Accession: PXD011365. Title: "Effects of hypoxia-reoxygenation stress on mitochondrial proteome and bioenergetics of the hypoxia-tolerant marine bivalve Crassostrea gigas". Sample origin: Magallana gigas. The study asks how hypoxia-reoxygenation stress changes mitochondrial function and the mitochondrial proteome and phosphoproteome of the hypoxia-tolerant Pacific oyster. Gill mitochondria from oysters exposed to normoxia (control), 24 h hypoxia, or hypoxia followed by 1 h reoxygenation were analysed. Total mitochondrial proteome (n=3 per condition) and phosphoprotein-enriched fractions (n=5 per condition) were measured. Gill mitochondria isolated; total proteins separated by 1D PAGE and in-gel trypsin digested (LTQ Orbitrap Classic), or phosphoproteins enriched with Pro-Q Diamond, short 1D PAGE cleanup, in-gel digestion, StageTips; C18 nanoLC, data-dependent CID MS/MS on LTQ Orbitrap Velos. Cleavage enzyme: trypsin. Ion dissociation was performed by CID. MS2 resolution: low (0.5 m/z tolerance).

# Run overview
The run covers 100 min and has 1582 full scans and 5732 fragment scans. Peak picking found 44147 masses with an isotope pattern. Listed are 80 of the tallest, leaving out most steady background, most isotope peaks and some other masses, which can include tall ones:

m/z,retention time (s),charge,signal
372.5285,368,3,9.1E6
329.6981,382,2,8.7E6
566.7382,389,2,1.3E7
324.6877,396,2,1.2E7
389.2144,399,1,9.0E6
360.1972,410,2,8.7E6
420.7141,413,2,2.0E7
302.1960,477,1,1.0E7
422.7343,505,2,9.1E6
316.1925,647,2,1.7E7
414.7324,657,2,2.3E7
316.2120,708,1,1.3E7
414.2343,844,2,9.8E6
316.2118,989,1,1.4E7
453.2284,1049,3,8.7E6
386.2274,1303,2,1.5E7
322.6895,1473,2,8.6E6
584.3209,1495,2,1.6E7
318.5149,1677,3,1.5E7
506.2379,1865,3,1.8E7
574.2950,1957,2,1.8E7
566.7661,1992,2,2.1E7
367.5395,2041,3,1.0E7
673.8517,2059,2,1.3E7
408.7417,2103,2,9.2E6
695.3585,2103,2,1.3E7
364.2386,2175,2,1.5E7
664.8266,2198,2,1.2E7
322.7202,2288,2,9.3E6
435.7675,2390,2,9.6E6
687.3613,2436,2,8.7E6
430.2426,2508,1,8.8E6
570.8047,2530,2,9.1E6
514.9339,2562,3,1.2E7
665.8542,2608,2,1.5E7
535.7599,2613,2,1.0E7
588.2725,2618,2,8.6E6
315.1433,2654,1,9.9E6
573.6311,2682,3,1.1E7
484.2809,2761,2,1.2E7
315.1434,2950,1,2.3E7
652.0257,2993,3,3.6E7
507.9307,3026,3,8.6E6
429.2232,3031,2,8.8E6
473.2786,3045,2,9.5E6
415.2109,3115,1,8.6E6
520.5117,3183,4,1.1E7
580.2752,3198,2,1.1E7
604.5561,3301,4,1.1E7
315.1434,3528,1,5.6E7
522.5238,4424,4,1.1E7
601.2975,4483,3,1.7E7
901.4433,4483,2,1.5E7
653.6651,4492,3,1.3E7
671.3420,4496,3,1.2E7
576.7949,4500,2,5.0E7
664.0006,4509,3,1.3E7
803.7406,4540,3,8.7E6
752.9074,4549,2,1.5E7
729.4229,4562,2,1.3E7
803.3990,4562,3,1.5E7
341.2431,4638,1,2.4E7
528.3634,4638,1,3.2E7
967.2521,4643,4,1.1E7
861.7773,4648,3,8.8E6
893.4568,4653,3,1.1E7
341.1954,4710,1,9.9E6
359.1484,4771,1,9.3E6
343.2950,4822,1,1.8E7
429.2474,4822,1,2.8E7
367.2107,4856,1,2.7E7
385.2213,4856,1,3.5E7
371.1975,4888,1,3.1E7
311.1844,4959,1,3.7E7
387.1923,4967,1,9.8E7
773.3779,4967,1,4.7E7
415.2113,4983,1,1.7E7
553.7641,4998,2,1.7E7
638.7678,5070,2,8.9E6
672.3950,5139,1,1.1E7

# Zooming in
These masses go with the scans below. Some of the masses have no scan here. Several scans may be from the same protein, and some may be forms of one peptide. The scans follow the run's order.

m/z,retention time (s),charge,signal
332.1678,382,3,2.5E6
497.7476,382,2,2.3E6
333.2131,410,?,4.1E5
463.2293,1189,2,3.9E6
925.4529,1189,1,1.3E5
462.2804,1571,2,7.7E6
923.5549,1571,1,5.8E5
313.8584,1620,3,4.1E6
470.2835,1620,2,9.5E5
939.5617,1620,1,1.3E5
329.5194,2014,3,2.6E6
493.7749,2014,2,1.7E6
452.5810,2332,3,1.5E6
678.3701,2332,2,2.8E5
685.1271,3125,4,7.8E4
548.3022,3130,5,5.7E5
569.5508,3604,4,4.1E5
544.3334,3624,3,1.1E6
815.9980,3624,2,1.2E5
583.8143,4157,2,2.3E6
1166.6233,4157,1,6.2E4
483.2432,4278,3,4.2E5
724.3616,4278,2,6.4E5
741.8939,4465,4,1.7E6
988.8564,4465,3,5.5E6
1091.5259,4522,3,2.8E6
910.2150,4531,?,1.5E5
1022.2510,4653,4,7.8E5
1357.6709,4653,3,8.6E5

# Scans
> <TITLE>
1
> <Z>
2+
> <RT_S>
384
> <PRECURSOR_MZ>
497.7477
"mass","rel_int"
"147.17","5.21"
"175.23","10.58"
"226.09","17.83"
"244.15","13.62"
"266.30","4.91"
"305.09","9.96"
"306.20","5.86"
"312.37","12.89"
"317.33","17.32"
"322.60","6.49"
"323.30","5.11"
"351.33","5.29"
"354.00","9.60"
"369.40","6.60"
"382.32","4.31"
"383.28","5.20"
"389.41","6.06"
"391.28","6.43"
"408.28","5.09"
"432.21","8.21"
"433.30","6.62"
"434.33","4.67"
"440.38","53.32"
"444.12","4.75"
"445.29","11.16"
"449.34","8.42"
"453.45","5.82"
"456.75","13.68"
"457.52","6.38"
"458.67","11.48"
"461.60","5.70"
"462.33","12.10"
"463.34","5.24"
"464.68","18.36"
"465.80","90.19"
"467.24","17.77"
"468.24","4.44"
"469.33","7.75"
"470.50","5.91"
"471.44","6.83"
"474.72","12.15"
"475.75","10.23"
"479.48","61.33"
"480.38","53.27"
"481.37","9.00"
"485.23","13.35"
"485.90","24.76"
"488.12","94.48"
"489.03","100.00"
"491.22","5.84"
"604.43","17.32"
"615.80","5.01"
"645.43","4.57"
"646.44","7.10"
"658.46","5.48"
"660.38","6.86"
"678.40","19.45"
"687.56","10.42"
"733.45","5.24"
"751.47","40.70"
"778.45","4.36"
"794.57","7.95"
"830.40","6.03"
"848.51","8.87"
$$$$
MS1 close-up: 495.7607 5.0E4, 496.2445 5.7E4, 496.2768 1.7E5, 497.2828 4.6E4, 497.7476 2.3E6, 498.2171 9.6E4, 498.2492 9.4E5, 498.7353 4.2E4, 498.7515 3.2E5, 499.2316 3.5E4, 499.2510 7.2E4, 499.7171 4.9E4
Interpreted peaks: y1 = 147.17, y3 = 317.33, y4 = 432.21, y6 = 604.43, y7 = 751.47, y8(2+) = 440.38, b2 = 244.15, b3 = 391.28, b6 = 678.40, b8 = 848.51, y7-18 = 733.45, b6-18 = 660.38, b8-18 = 830.40, p-18(2+) = 489.03
ID: DKM(ox)TADAVK - very strong, 98%

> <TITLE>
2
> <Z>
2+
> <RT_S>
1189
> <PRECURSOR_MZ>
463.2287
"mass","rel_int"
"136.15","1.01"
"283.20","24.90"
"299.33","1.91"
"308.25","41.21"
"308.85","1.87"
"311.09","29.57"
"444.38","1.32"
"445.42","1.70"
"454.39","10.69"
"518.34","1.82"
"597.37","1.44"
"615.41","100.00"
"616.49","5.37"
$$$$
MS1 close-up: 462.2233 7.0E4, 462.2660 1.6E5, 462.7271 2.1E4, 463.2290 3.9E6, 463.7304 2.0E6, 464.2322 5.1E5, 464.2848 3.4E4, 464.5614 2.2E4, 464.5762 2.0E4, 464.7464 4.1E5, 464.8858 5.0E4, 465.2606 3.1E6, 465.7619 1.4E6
Interpreted peaks: y5 = 615.41, y5(2+) = 308.25, b2 = 311.09, a2 = 283.20, p-18(2+) = 454.39, imm. Y = 136.15, y5 M+1 = 616.49
ID: FYPTQNR - strong, 90%

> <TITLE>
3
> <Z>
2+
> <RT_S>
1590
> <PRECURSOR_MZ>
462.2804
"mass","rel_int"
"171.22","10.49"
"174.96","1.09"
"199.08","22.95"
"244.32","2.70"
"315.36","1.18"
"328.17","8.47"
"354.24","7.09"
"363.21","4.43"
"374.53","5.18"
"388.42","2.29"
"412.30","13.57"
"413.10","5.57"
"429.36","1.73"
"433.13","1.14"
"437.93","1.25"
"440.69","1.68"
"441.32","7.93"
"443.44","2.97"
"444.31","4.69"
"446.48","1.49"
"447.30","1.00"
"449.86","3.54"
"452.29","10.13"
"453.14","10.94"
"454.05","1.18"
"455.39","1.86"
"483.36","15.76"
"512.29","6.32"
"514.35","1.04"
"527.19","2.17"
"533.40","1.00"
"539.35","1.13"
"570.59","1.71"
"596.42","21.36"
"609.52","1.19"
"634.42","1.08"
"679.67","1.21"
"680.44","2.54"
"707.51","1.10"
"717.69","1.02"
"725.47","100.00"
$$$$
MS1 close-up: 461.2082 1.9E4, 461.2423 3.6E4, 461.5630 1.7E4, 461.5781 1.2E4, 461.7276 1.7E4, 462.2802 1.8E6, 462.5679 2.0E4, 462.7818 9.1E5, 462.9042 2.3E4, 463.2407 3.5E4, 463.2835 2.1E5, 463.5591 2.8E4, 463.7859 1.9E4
Interpreted peaks: y2 = 244.32, y4 = 412.30, y5 = 483.36, y6 = 596.42, y7 = 725.47, y7(2+) = 363.21, b2 = 199.08, b3 = 328.17, b4 = 441.32, b5 = 512.29, b7 = 680.44, y7-18(2+) = 354.24, a2 = 171.22, p-18(2+) = 453.14
ID: VVEIAPAPK - very strong, 99%

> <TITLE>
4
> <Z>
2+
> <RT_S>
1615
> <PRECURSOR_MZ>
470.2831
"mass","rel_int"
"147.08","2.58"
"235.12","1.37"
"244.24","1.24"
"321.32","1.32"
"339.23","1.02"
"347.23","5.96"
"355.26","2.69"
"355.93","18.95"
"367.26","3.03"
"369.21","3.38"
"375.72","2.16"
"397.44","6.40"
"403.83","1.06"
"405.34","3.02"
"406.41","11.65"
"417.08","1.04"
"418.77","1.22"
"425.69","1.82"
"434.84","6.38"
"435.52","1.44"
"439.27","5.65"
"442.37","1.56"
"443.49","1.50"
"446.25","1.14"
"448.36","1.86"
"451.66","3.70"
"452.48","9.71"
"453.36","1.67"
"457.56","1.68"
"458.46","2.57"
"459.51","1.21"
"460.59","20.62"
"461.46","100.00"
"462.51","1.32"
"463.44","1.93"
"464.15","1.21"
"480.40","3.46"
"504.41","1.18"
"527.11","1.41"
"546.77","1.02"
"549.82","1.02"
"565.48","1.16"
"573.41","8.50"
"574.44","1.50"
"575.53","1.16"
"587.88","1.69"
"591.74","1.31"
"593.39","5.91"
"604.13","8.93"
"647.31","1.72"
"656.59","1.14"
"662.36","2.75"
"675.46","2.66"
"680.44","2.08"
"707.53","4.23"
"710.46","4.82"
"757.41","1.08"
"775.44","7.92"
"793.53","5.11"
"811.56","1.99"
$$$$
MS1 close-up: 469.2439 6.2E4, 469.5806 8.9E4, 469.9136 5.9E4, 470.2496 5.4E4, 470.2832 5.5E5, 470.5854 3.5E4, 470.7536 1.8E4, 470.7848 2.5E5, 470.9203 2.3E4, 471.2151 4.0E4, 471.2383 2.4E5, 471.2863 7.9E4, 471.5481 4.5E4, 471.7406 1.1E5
Interpreted peaks: y1 = 147.08, y3 = 347.23, y5 = 573.41, y6 = 710.46, y6(2+) = 355.93, y7(2+) = 406.41, y8(2+) = 434.84, b4 = 367.26, b5 = 480.40, b6 = 593.39, b7 = 680.44, b7-18 = 662.36, b8-18 = 775.44, p-18(2+) = 461.46, y5 M+1 = 574.44
ID: AGTHILSIK - very strong, 99%

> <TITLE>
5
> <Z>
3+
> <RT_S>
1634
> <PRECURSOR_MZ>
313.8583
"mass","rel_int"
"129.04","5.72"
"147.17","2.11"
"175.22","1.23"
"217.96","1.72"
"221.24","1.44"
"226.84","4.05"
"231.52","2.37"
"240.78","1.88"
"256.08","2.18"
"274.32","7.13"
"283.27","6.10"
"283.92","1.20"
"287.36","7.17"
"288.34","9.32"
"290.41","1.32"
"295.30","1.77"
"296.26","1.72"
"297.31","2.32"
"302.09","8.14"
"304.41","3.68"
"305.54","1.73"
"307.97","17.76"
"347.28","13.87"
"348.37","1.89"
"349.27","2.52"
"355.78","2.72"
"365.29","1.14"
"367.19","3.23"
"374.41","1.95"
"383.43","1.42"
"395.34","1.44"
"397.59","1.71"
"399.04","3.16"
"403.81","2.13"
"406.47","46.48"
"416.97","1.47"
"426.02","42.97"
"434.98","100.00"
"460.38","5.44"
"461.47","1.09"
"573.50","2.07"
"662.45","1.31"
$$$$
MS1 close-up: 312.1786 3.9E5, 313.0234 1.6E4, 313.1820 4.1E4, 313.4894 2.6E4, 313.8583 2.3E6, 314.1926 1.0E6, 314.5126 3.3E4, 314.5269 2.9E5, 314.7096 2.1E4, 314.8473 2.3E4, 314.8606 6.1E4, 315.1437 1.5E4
The same neutral mass as scan 4, in a different charge state and at about the same time. Shared peaks include that scan's b4, y1, y3, y5, y6(2+), y7(2+) and y8(2+).
Interpreted peaks: y1 = 147.17, y3 = 347.28, y4 = 460.38, y5 = 573.50, y5(2+) = 287.36, y6(2+) = 355.78, y7(2+) = 406.47, y8(2+) = 434.98, b2 = 129.04, b4 = 367.19, b6(2+) = 297.31, y8-18(2+) = 426.02, b4-18 = 349.27, b6-18(2+) = 288.34, p-18(3+) = 307.97, y4 M+1 = 461.47
ID: AGTHILSIK - very strong, 99%

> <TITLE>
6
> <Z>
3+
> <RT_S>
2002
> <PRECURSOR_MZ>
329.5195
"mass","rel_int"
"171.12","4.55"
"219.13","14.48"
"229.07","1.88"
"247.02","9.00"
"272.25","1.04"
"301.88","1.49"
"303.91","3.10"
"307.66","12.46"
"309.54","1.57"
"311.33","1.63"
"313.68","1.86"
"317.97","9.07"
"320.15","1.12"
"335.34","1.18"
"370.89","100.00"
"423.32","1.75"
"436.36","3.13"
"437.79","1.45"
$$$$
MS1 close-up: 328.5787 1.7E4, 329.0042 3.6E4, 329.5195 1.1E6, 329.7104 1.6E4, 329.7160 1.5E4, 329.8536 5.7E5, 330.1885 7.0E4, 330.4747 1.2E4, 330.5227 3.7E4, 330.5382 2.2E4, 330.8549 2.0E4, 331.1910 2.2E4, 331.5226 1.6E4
Interpreted peaks: y7(2+) = 370.89, y8(2+) = 436.36, b2 = 247.02, b3 = 317.97, a2 = 219.13
ID: DMAGVLKPR - very strong, 99%

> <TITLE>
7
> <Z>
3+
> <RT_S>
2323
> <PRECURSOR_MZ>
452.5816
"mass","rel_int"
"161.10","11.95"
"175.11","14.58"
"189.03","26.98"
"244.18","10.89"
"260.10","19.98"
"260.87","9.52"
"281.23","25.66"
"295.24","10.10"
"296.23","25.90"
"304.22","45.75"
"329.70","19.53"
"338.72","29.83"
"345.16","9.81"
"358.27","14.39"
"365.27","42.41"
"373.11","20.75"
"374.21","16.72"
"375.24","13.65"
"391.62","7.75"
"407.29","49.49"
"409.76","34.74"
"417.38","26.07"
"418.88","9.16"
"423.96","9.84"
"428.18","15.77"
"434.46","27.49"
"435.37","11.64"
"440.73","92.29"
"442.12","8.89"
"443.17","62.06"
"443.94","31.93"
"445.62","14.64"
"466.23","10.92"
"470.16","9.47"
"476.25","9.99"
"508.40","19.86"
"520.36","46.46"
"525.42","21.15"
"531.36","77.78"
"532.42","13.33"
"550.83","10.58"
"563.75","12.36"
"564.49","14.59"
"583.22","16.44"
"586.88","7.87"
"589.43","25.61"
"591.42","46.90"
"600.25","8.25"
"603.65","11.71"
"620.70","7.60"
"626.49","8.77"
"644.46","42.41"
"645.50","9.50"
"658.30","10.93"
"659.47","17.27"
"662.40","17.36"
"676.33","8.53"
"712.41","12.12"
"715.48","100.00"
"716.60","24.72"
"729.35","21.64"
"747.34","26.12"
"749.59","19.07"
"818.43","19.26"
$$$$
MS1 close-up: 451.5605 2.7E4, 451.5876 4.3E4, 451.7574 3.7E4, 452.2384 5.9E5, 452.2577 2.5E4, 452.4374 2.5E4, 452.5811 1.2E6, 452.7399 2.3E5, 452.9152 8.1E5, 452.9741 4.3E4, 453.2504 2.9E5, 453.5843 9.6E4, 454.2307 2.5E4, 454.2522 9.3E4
Interpreted peaks: y2 = 244.18, y3 = 407.29, y4 = 520.36, y5 = 591.42, y6 = 662.40, y7 = 749.59, b5(2+) = 304.22, b8(2+) = 418.88, b4-18 = 476.25, b5-18 = 589.43, y11(3+) or b8-18(2+) = 409.76
ID: EQHVISAALYPK - very strong, 99%

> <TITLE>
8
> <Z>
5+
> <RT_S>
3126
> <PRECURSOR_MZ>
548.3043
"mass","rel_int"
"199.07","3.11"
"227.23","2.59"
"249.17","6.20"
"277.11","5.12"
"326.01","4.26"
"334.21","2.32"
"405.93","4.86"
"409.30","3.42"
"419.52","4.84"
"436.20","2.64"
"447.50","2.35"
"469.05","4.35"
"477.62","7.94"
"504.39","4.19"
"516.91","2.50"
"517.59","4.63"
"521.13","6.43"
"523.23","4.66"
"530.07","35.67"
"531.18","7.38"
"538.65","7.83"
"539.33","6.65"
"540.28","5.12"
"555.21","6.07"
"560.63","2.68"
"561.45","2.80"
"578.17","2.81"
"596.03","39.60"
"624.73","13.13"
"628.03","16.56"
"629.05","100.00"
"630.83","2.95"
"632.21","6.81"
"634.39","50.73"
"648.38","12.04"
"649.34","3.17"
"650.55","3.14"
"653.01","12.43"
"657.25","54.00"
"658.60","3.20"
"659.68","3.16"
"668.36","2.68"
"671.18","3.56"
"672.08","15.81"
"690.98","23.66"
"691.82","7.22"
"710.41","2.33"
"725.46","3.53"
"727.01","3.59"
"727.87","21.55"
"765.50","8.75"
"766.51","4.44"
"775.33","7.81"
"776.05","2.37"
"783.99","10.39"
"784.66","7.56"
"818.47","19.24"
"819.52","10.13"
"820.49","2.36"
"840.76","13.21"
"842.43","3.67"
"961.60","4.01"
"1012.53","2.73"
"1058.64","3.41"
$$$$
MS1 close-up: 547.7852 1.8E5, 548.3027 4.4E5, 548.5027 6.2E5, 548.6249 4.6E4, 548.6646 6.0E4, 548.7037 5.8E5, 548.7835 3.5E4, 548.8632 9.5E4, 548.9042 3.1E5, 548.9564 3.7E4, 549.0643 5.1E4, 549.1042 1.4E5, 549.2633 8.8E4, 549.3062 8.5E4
Interpreted peaks: y6 = 765.50, y8 = 961.60, y9 = 1058.64, y9(2+) = 530.07, y16(3+) = 596.03, y17(3+) = 634.39, y18(3+) = 672.08, b2 = 227.23, b6 = 668.36, b7 = 725.46, b15(2+) = 783.99, y19(3+) or b20-18(3+) = 690.98, b16(2+) or y15-18(2+) = 840.76, y6 M+1 = 766.51
ID: ILKGQQGLDSRPGESLPPVDFDKLK - very strong, 99%

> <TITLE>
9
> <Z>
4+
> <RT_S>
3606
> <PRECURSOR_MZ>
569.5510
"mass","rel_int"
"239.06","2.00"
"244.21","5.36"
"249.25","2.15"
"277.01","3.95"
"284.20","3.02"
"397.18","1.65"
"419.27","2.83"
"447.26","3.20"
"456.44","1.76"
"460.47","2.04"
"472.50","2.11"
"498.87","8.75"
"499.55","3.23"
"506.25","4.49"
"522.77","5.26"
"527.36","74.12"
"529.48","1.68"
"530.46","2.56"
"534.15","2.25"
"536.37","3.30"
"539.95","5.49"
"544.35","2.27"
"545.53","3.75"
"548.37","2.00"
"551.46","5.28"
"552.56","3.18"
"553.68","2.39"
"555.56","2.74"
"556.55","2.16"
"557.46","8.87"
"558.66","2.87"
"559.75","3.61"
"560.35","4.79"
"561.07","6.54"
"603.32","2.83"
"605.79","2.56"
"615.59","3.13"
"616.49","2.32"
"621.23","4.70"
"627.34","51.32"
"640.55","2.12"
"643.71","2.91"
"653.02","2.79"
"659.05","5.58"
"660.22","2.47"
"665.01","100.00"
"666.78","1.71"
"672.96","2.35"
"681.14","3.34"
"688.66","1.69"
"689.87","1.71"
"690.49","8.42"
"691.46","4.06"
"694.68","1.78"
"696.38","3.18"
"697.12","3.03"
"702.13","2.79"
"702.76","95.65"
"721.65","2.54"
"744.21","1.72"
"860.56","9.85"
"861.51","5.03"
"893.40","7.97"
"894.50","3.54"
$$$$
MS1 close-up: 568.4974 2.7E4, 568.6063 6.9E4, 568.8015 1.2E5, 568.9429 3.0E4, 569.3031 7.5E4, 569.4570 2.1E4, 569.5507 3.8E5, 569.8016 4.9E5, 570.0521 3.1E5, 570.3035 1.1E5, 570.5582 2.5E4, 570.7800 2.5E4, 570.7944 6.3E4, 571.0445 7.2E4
Interpreted peaks: y9(2+) = 498.87, y16(3+) = 627.34, y17(3+) = 665.01, y18(3+) = 702.76, b3 = 284.20, b5 = 544.35
ID: GLLLM(ox)DTTFRDAHQSLLATR - very strong, 99%

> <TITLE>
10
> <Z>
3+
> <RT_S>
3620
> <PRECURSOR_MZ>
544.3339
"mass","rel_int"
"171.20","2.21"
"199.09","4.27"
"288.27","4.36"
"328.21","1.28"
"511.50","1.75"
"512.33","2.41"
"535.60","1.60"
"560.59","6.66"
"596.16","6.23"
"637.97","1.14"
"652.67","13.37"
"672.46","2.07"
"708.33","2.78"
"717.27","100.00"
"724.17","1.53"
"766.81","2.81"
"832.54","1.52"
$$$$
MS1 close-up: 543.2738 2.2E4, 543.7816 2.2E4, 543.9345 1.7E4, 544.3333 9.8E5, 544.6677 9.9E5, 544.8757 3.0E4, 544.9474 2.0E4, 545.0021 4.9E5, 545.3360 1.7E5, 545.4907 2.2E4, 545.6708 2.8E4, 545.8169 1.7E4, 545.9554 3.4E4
Against scan 3, this peptide measures about 707.43 Da heavier. Shared peaks include that scan's b2, b3 and b5. Moved by the same mass, divided by the ion's charge: that scan's y7(2+) to 717.27 (y13(2+) here).
Interpreted peaks: y2 = 288.27, y10(2+) = 560.59, y12(2+) = 652.67, y13(2+) = 717.27, y14(2+) = 766.81, b2 = 199.09, b3 = 328.21, b5 = 512.33, b13(2+) = 672.46, a2 = 171.20
ID: VVEIAPAPKLPLDIR - very strong, 99%

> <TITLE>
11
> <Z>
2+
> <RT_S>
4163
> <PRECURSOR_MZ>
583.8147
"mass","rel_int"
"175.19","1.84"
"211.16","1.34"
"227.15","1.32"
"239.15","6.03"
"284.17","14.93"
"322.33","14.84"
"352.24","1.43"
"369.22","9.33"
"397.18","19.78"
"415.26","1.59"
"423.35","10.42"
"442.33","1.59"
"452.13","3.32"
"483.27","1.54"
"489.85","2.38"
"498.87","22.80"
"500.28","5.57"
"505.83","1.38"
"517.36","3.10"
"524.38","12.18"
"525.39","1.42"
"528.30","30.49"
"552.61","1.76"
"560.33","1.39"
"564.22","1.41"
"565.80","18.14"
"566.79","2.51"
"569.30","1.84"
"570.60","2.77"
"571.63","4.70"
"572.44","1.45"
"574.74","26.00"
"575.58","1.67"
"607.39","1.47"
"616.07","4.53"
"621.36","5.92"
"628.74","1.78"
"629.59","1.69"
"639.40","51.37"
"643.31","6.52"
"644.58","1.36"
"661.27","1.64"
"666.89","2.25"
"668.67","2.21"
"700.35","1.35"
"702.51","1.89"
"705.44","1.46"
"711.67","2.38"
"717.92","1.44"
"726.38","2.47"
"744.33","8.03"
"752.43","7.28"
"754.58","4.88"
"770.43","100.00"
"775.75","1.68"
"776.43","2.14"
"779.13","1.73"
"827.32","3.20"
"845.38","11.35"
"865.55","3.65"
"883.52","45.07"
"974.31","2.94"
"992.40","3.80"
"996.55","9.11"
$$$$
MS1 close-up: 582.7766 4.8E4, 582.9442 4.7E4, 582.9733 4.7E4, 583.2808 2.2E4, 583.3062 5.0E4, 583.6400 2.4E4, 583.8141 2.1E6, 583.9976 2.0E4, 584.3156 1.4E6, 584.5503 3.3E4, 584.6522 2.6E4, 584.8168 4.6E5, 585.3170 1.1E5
Interpreted peaks: y2 = 322.33, y3 = 423.35, y4 = 524.38, y5 = 639.40, y6 = 770.43, y7 = 883.52, y8 = 996.55, y8(2+) = 498.87, b3 = 284.17, b4 = 397.18, b5 = 528.30, b6 = 643.31, b7 = 744.33, b8 = 845.38, b9 = 992.40, y5-18 = 621.36, y6-18 = 752.43, y7-18 = 865.55, b7-18 = 726.38, b8-18 = 827.32, a4 = 369.22, a5 = 500.28, p-18(2+) = 574.74, y4 M+1 = 525.39
ID: GLLLMDTTFR - very strong, 99%

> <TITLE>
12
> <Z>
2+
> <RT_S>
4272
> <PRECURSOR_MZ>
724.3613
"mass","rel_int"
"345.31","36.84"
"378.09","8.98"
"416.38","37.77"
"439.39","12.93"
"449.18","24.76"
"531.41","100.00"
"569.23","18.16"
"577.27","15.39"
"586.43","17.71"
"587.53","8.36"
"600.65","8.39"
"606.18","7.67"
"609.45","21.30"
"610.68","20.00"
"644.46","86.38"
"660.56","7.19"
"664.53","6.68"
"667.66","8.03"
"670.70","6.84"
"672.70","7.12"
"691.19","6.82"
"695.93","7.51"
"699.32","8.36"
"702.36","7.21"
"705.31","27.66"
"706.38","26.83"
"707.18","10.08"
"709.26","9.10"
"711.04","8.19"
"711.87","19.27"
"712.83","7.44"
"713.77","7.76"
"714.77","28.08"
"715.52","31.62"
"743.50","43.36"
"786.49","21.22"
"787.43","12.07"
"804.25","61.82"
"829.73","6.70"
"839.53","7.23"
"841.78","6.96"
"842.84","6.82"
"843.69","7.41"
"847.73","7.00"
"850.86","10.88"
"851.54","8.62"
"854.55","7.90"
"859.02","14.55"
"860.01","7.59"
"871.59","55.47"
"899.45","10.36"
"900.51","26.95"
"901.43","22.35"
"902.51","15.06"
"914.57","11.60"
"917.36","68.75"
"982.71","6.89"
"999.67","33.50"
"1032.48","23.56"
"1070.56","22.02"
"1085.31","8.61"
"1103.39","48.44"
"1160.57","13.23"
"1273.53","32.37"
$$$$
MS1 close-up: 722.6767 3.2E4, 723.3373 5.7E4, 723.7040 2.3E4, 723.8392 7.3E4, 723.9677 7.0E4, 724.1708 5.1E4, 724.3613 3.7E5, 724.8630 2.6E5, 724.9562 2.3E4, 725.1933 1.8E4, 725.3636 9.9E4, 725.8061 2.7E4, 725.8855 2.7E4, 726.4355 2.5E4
Interpreted peaks: y3 = 345.31, y4 = 416.38, y5 = 531.41, y6 = 644.46, y7 = 743.50, y8 = 871.59, y9 = 999.67, y10 = 1070.56, y11(2+) = 609.45, b3 = 378.09, b4 = 449.18, b5 = 577.27, b6 = 705.31, b7 = 804.25, b8 = 917.36, b9 = 1032.48, b10 = 1103.39, b11 = 1160.57, b12 = 1273.53, y8-17 = 854.55, y9-17 = 982.71, b7-18 = 786.49, b8-18 = 899.45, b8-17 = 900.51, p-18(2+) = 715.52, b7-18 M+1 = 787.43
ID: DDFAQQVLDAGIR - very strong, 99%

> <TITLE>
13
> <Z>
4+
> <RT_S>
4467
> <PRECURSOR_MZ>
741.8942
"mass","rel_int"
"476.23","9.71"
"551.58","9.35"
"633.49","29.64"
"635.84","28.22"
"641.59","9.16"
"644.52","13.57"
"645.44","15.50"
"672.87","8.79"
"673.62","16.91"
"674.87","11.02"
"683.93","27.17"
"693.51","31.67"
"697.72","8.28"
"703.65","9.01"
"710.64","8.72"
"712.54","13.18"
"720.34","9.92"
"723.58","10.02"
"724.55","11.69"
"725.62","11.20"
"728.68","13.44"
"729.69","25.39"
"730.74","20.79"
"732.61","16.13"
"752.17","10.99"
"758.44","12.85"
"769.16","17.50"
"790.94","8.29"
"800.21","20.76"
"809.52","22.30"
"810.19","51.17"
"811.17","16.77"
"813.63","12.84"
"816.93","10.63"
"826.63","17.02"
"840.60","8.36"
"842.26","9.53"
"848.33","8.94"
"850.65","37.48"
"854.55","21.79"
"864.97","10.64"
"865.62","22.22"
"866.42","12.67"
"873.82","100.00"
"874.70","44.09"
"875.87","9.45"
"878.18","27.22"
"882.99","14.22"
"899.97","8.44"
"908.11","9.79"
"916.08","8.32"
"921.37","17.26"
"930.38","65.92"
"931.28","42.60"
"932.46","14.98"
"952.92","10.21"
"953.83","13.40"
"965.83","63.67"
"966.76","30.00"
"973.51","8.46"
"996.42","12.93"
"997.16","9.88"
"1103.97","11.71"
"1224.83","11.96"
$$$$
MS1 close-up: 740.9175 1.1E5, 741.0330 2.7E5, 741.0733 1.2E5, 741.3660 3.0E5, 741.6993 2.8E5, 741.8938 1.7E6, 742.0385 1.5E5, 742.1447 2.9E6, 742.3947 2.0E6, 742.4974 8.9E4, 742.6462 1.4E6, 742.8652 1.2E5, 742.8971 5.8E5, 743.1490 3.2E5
Interpreted peaks: y6 = 645.44, y7 = 758.44, y9 = 973.51, y15(2+) = 800.21, y16(2+) = 850.65, y17(2+) = 899.97, b11(2+) = 633.49, b12(2+) = 683.93, b13(2+) = 712.54, b14(2+) = 769.16, b15(2+) = 826.63, b16(2+) = 882.99, b18(2+) = 996.42, b20(2+) = 1103.97, b22(2+) = 1224.83
ID: LQVEHTVTEEVTGIDLVQSQIQIAEGK - very strong, 99%

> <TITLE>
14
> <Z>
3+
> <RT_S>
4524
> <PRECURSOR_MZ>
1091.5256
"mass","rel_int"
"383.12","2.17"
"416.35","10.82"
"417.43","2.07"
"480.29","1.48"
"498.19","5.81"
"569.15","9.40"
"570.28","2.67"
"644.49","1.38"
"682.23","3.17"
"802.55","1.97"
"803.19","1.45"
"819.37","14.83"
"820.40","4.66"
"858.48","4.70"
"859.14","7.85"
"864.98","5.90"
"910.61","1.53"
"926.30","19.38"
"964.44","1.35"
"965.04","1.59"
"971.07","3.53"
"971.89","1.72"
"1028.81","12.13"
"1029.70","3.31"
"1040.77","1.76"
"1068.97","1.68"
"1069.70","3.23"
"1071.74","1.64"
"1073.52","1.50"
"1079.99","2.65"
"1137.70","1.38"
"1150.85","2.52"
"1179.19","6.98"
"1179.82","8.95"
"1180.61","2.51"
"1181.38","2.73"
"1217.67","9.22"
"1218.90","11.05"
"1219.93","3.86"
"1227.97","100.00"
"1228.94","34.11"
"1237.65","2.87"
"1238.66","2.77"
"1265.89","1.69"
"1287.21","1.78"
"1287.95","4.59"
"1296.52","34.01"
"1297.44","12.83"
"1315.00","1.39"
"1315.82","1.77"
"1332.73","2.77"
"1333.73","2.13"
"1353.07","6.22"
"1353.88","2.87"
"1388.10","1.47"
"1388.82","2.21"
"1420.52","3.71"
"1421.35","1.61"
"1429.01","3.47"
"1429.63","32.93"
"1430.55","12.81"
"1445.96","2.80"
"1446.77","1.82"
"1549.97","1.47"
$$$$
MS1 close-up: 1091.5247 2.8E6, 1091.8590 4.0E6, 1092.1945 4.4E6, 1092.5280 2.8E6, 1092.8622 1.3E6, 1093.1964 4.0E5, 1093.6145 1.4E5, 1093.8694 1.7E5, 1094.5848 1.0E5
Interpreted peaks: y4 = 416.35, y11 = 1217.67, y12 = 1332.73, y20(2+) = 1150.85, y21(2+) = 1179.19, y22(2+) = 1227.97, y23(2+) = 1296.52, y26(2+) = 1445.96, b4 = 383.12, b5 = 498.19, b6 = 569.15, b7 = 682.23, b8 = 819.37, b18(2+) = 971.07, b19(2+) = 1028.81, b26(2+) = 1429.63, y22-18(2+) = 1218.90, y4 M+1 = 417.43, b6 M+1 = 570.28, b8 M+1 = 820.40, y12 M+1 = 1333.73
ID: EN(-nh3)GVDAIHPGYGFLSERDDFAQQVLDAGIR - moderate, 70%

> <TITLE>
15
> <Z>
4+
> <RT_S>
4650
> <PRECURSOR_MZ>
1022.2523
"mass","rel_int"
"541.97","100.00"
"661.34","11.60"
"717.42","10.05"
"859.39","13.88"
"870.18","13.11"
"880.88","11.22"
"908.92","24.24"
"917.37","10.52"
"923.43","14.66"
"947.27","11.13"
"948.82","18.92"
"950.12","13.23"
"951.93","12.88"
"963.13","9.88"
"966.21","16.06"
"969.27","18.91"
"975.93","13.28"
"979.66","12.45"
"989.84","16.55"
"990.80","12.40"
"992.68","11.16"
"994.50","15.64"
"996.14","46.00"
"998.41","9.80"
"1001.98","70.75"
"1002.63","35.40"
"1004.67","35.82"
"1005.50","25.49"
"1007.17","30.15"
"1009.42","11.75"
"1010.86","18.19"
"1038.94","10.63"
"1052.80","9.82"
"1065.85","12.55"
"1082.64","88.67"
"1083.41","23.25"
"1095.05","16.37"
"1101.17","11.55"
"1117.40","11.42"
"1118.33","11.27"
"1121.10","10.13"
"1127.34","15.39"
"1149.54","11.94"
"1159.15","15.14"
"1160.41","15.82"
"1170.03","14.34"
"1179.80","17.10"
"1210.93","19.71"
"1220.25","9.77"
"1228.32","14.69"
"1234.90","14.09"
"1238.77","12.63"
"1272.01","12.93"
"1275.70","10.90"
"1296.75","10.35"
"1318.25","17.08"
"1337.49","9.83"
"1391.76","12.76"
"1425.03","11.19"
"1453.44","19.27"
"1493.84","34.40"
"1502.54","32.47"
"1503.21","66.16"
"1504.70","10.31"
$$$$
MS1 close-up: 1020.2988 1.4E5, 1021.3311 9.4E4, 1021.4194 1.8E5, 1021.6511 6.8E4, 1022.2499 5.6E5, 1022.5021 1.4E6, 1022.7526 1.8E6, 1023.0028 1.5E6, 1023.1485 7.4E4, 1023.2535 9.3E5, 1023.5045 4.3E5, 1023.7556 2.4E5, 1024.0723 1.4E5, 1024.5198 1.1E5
Interpreted peaks: y10 = 1082.64, y10(2+) = 541.97, y12 = 1238.77, b18(2+) = 1038.94, b24(2+) = 1425.03, b25(2+) = 1453.44, b26(2+) = 1503.21, b26-18(2+) = 1493.84
ID: EM(ox)VEDRAEELSFPVSVIEYFQGYLGVPPGGYPEPLR - weak, 60%

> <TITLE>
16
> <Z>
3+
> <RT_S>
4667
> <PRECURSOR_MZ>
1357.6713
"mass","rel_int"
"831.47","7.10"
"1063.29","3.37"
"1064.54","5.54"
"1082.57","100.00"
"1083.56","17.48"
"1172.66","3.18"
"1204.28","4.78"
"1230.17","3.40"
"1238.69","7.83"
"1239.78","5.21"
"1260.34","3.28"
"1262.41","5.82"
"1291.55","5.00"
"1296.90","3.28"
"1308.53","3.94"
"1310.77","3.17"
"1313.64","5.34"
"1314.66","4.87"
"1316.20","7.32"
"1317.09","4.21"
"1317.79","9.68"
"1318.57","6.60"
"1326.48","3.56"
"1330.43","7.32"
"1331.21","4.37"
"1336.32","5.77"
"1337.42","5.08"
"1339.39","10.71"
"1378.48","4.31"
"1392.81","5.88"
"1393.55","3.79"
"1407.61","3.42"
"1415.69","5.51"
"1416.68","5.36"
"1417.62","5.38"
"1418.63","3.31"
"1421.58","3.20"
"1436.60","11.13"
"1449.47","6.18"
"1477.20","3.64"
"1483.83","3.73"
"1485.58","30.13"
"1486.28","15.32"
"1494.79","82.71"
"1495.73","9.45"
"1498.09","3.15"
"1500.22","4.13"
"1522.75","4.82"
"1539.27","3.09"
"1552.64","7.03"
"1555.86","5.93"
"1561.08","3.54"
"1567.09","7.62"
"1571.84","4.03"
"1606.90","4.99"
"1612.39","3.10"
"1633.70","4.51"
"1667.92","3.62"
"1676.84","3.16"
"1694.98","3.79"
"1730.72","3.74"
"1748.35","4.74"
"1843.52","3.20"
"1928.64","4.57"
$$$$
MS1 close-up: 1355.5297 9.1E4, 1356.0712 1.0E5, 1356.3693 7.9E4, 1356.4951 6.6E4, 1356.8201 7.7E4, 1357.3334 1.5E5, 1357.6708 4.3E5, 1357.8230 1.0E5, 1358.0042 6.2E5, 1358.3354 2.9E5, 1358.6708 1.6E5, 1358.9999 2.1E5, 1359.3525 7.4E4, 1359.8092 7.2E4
Interpreted peaks: y10 = 1082.57, y12 = 1238.69, y15 = 1571.84, y24(2+) = 1317.79, y28(2+) = 1555.86, b12 = 1436.60, b26(2+) = 1494.79, b33(2+) = 1843.52, y10-18 = 1064.54, b26-18(2+) = 1485.58, y10 M+1 = 1083.56, y12 M+1 = 1239.78
ID: EMVEDRAEELSFPVSVIEYFQGYLGVPPGGYPEPLR with an M+1 precursor - weak, 60%

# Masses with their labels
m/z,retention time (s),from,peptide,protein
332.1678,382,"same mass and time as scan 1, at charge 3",DKM(ox)TADAVK,Pyruvate carboxylase (A0A8W8HSZ2)
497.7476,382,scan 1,DKM(ox)TADAVK,Pyruvate carboxylase (A0A8W8HSZ2)
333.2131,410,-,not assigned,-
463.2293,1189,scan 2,FYPTQNR,Pyruvate carboxylase (A0A8W8HSZ2)
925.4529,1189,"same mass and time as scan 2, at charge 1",FYPTQNR,Pyruvate carboxylase (A0A8W8HSZ2)
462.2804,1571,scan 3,VVEIAPAPK,Pyruvate carboxylase (A0A8W8HSZ2)
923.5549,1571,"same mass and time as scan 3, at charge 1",VVEIAPAPK,Pyruvate carboxylase (A0A8W8HSZ2)
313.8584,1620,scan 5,AGTHILSIK,Pyruvate carboxylase (A0A8W8HSZ2)
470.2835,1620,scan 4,AGTHILSIK,Pyruvate carboxylase (A0A8W8HSZ2)
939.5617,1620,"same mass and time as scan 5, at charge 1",AGTHILSIK,Pyruvate carboxylase (A0A8W8HSZ2)
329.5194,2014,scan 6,DMAGVLKPR,Pyruvate carboxylase (A0A8W8HSZ2)
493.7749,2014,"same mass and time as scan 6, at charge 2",DMAGVLKPR,Pyruvate carboxylase (A0A8W8HSZ2)
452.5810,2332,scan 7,EQHVISAALYPK,Pyruvate carboxylase (A0A8W8HSZ2)
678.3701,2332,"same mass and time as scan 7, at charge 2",EQHVISAALYPK,Pyruvate carboxylase (A0A8W8HSZ2)
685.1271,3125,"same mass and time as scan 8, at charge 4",ILKGQQGLDSRPGESLPPVDFDKLK,Pyruvate carboxylase (A0A8W8HSZ2)
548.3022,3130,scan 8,ILKGQQGLDSRPGESLPPVDFDKLK,Pyruvate carboxylase (A0A8W8HSZ2)
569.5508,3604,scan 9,GLLLM(ox)DTTFRDAHQSLLATR,Pyruvate carboxylase (A0A8W8HSZ2)
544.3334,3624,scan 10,VVEIAPAPKLPLDIR,Pyruvate carboxylase (A0A8W8HSZ2)
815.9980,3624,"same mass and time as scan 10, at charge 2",VVEIAPAPKLPLDIR,Pyruvate carboxylase (A0A8W8HSZ2)
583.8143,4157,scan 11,GLLLMDTTFR,Pyruvate carboxylase (A0A8W8HSZ2)
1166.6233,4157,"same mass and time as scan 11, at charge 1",GLLLMDTTFR,Pyruvate carboxylase (A0A8W8HSZ2)
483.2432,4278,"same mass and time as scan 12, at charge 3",DDFAQQVLDAGIR,Pyruvate carboxylase (A0A8W8HSZ2)
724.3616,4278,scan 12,DDFAQQVLDAGIR,Pyruvate carboxylase (A0A8W8HSZ2)
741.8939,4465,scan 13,LQVEHTVTEEVTGIDLVQSQIQIAEGK,Pyruvate carboxylase (A0A8W8HSZ2)
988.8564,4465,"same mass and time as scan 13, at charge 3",LQVEHTVTEEVTGIDLVQSQIQIAEGK,Pyruvate carboxylase (A0A8W8HSZ2)
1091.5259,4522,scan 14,EN(-nh3)GVDAIHPGYGFLSERDDFAQQVLDAGIR (uncertain),"Pyruvate carboxylase (A0A8W8HSZ2), if the peptide is right"
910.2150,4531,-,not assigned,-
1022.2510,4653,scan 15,EM(ox)VEDRAEELSFPVSVIEYFQGYLGVPPGGYPEPLR (uncertain),"Pyruvate carboxylase (A0A8W8HSZ2), if the peptide is right"
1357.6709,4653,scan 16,EMVEDRAEELSFPVSVIEYFQGYLGVPPGGYPEPLR with an M+1 precursor (uncertain),"Pyruvate carboxylase (A0A8W8HSZ2), if the peptide is right"

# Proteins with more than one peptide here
- Scans 1, 2, 3, 4, 5, 6, 7, 8, 9, 10, 11, 12 and 13: 12 peptides of Pyruvate carboxylase (A0A8W8HSZ2, Magallana gigas). These scans cover residues 142-154, 291-314, 346-372, 507-513, 602-621, 773-790, 1007-1031 and 1044-1055 of its 1220 residues. Scans 14, 15 and 16 may belong here too.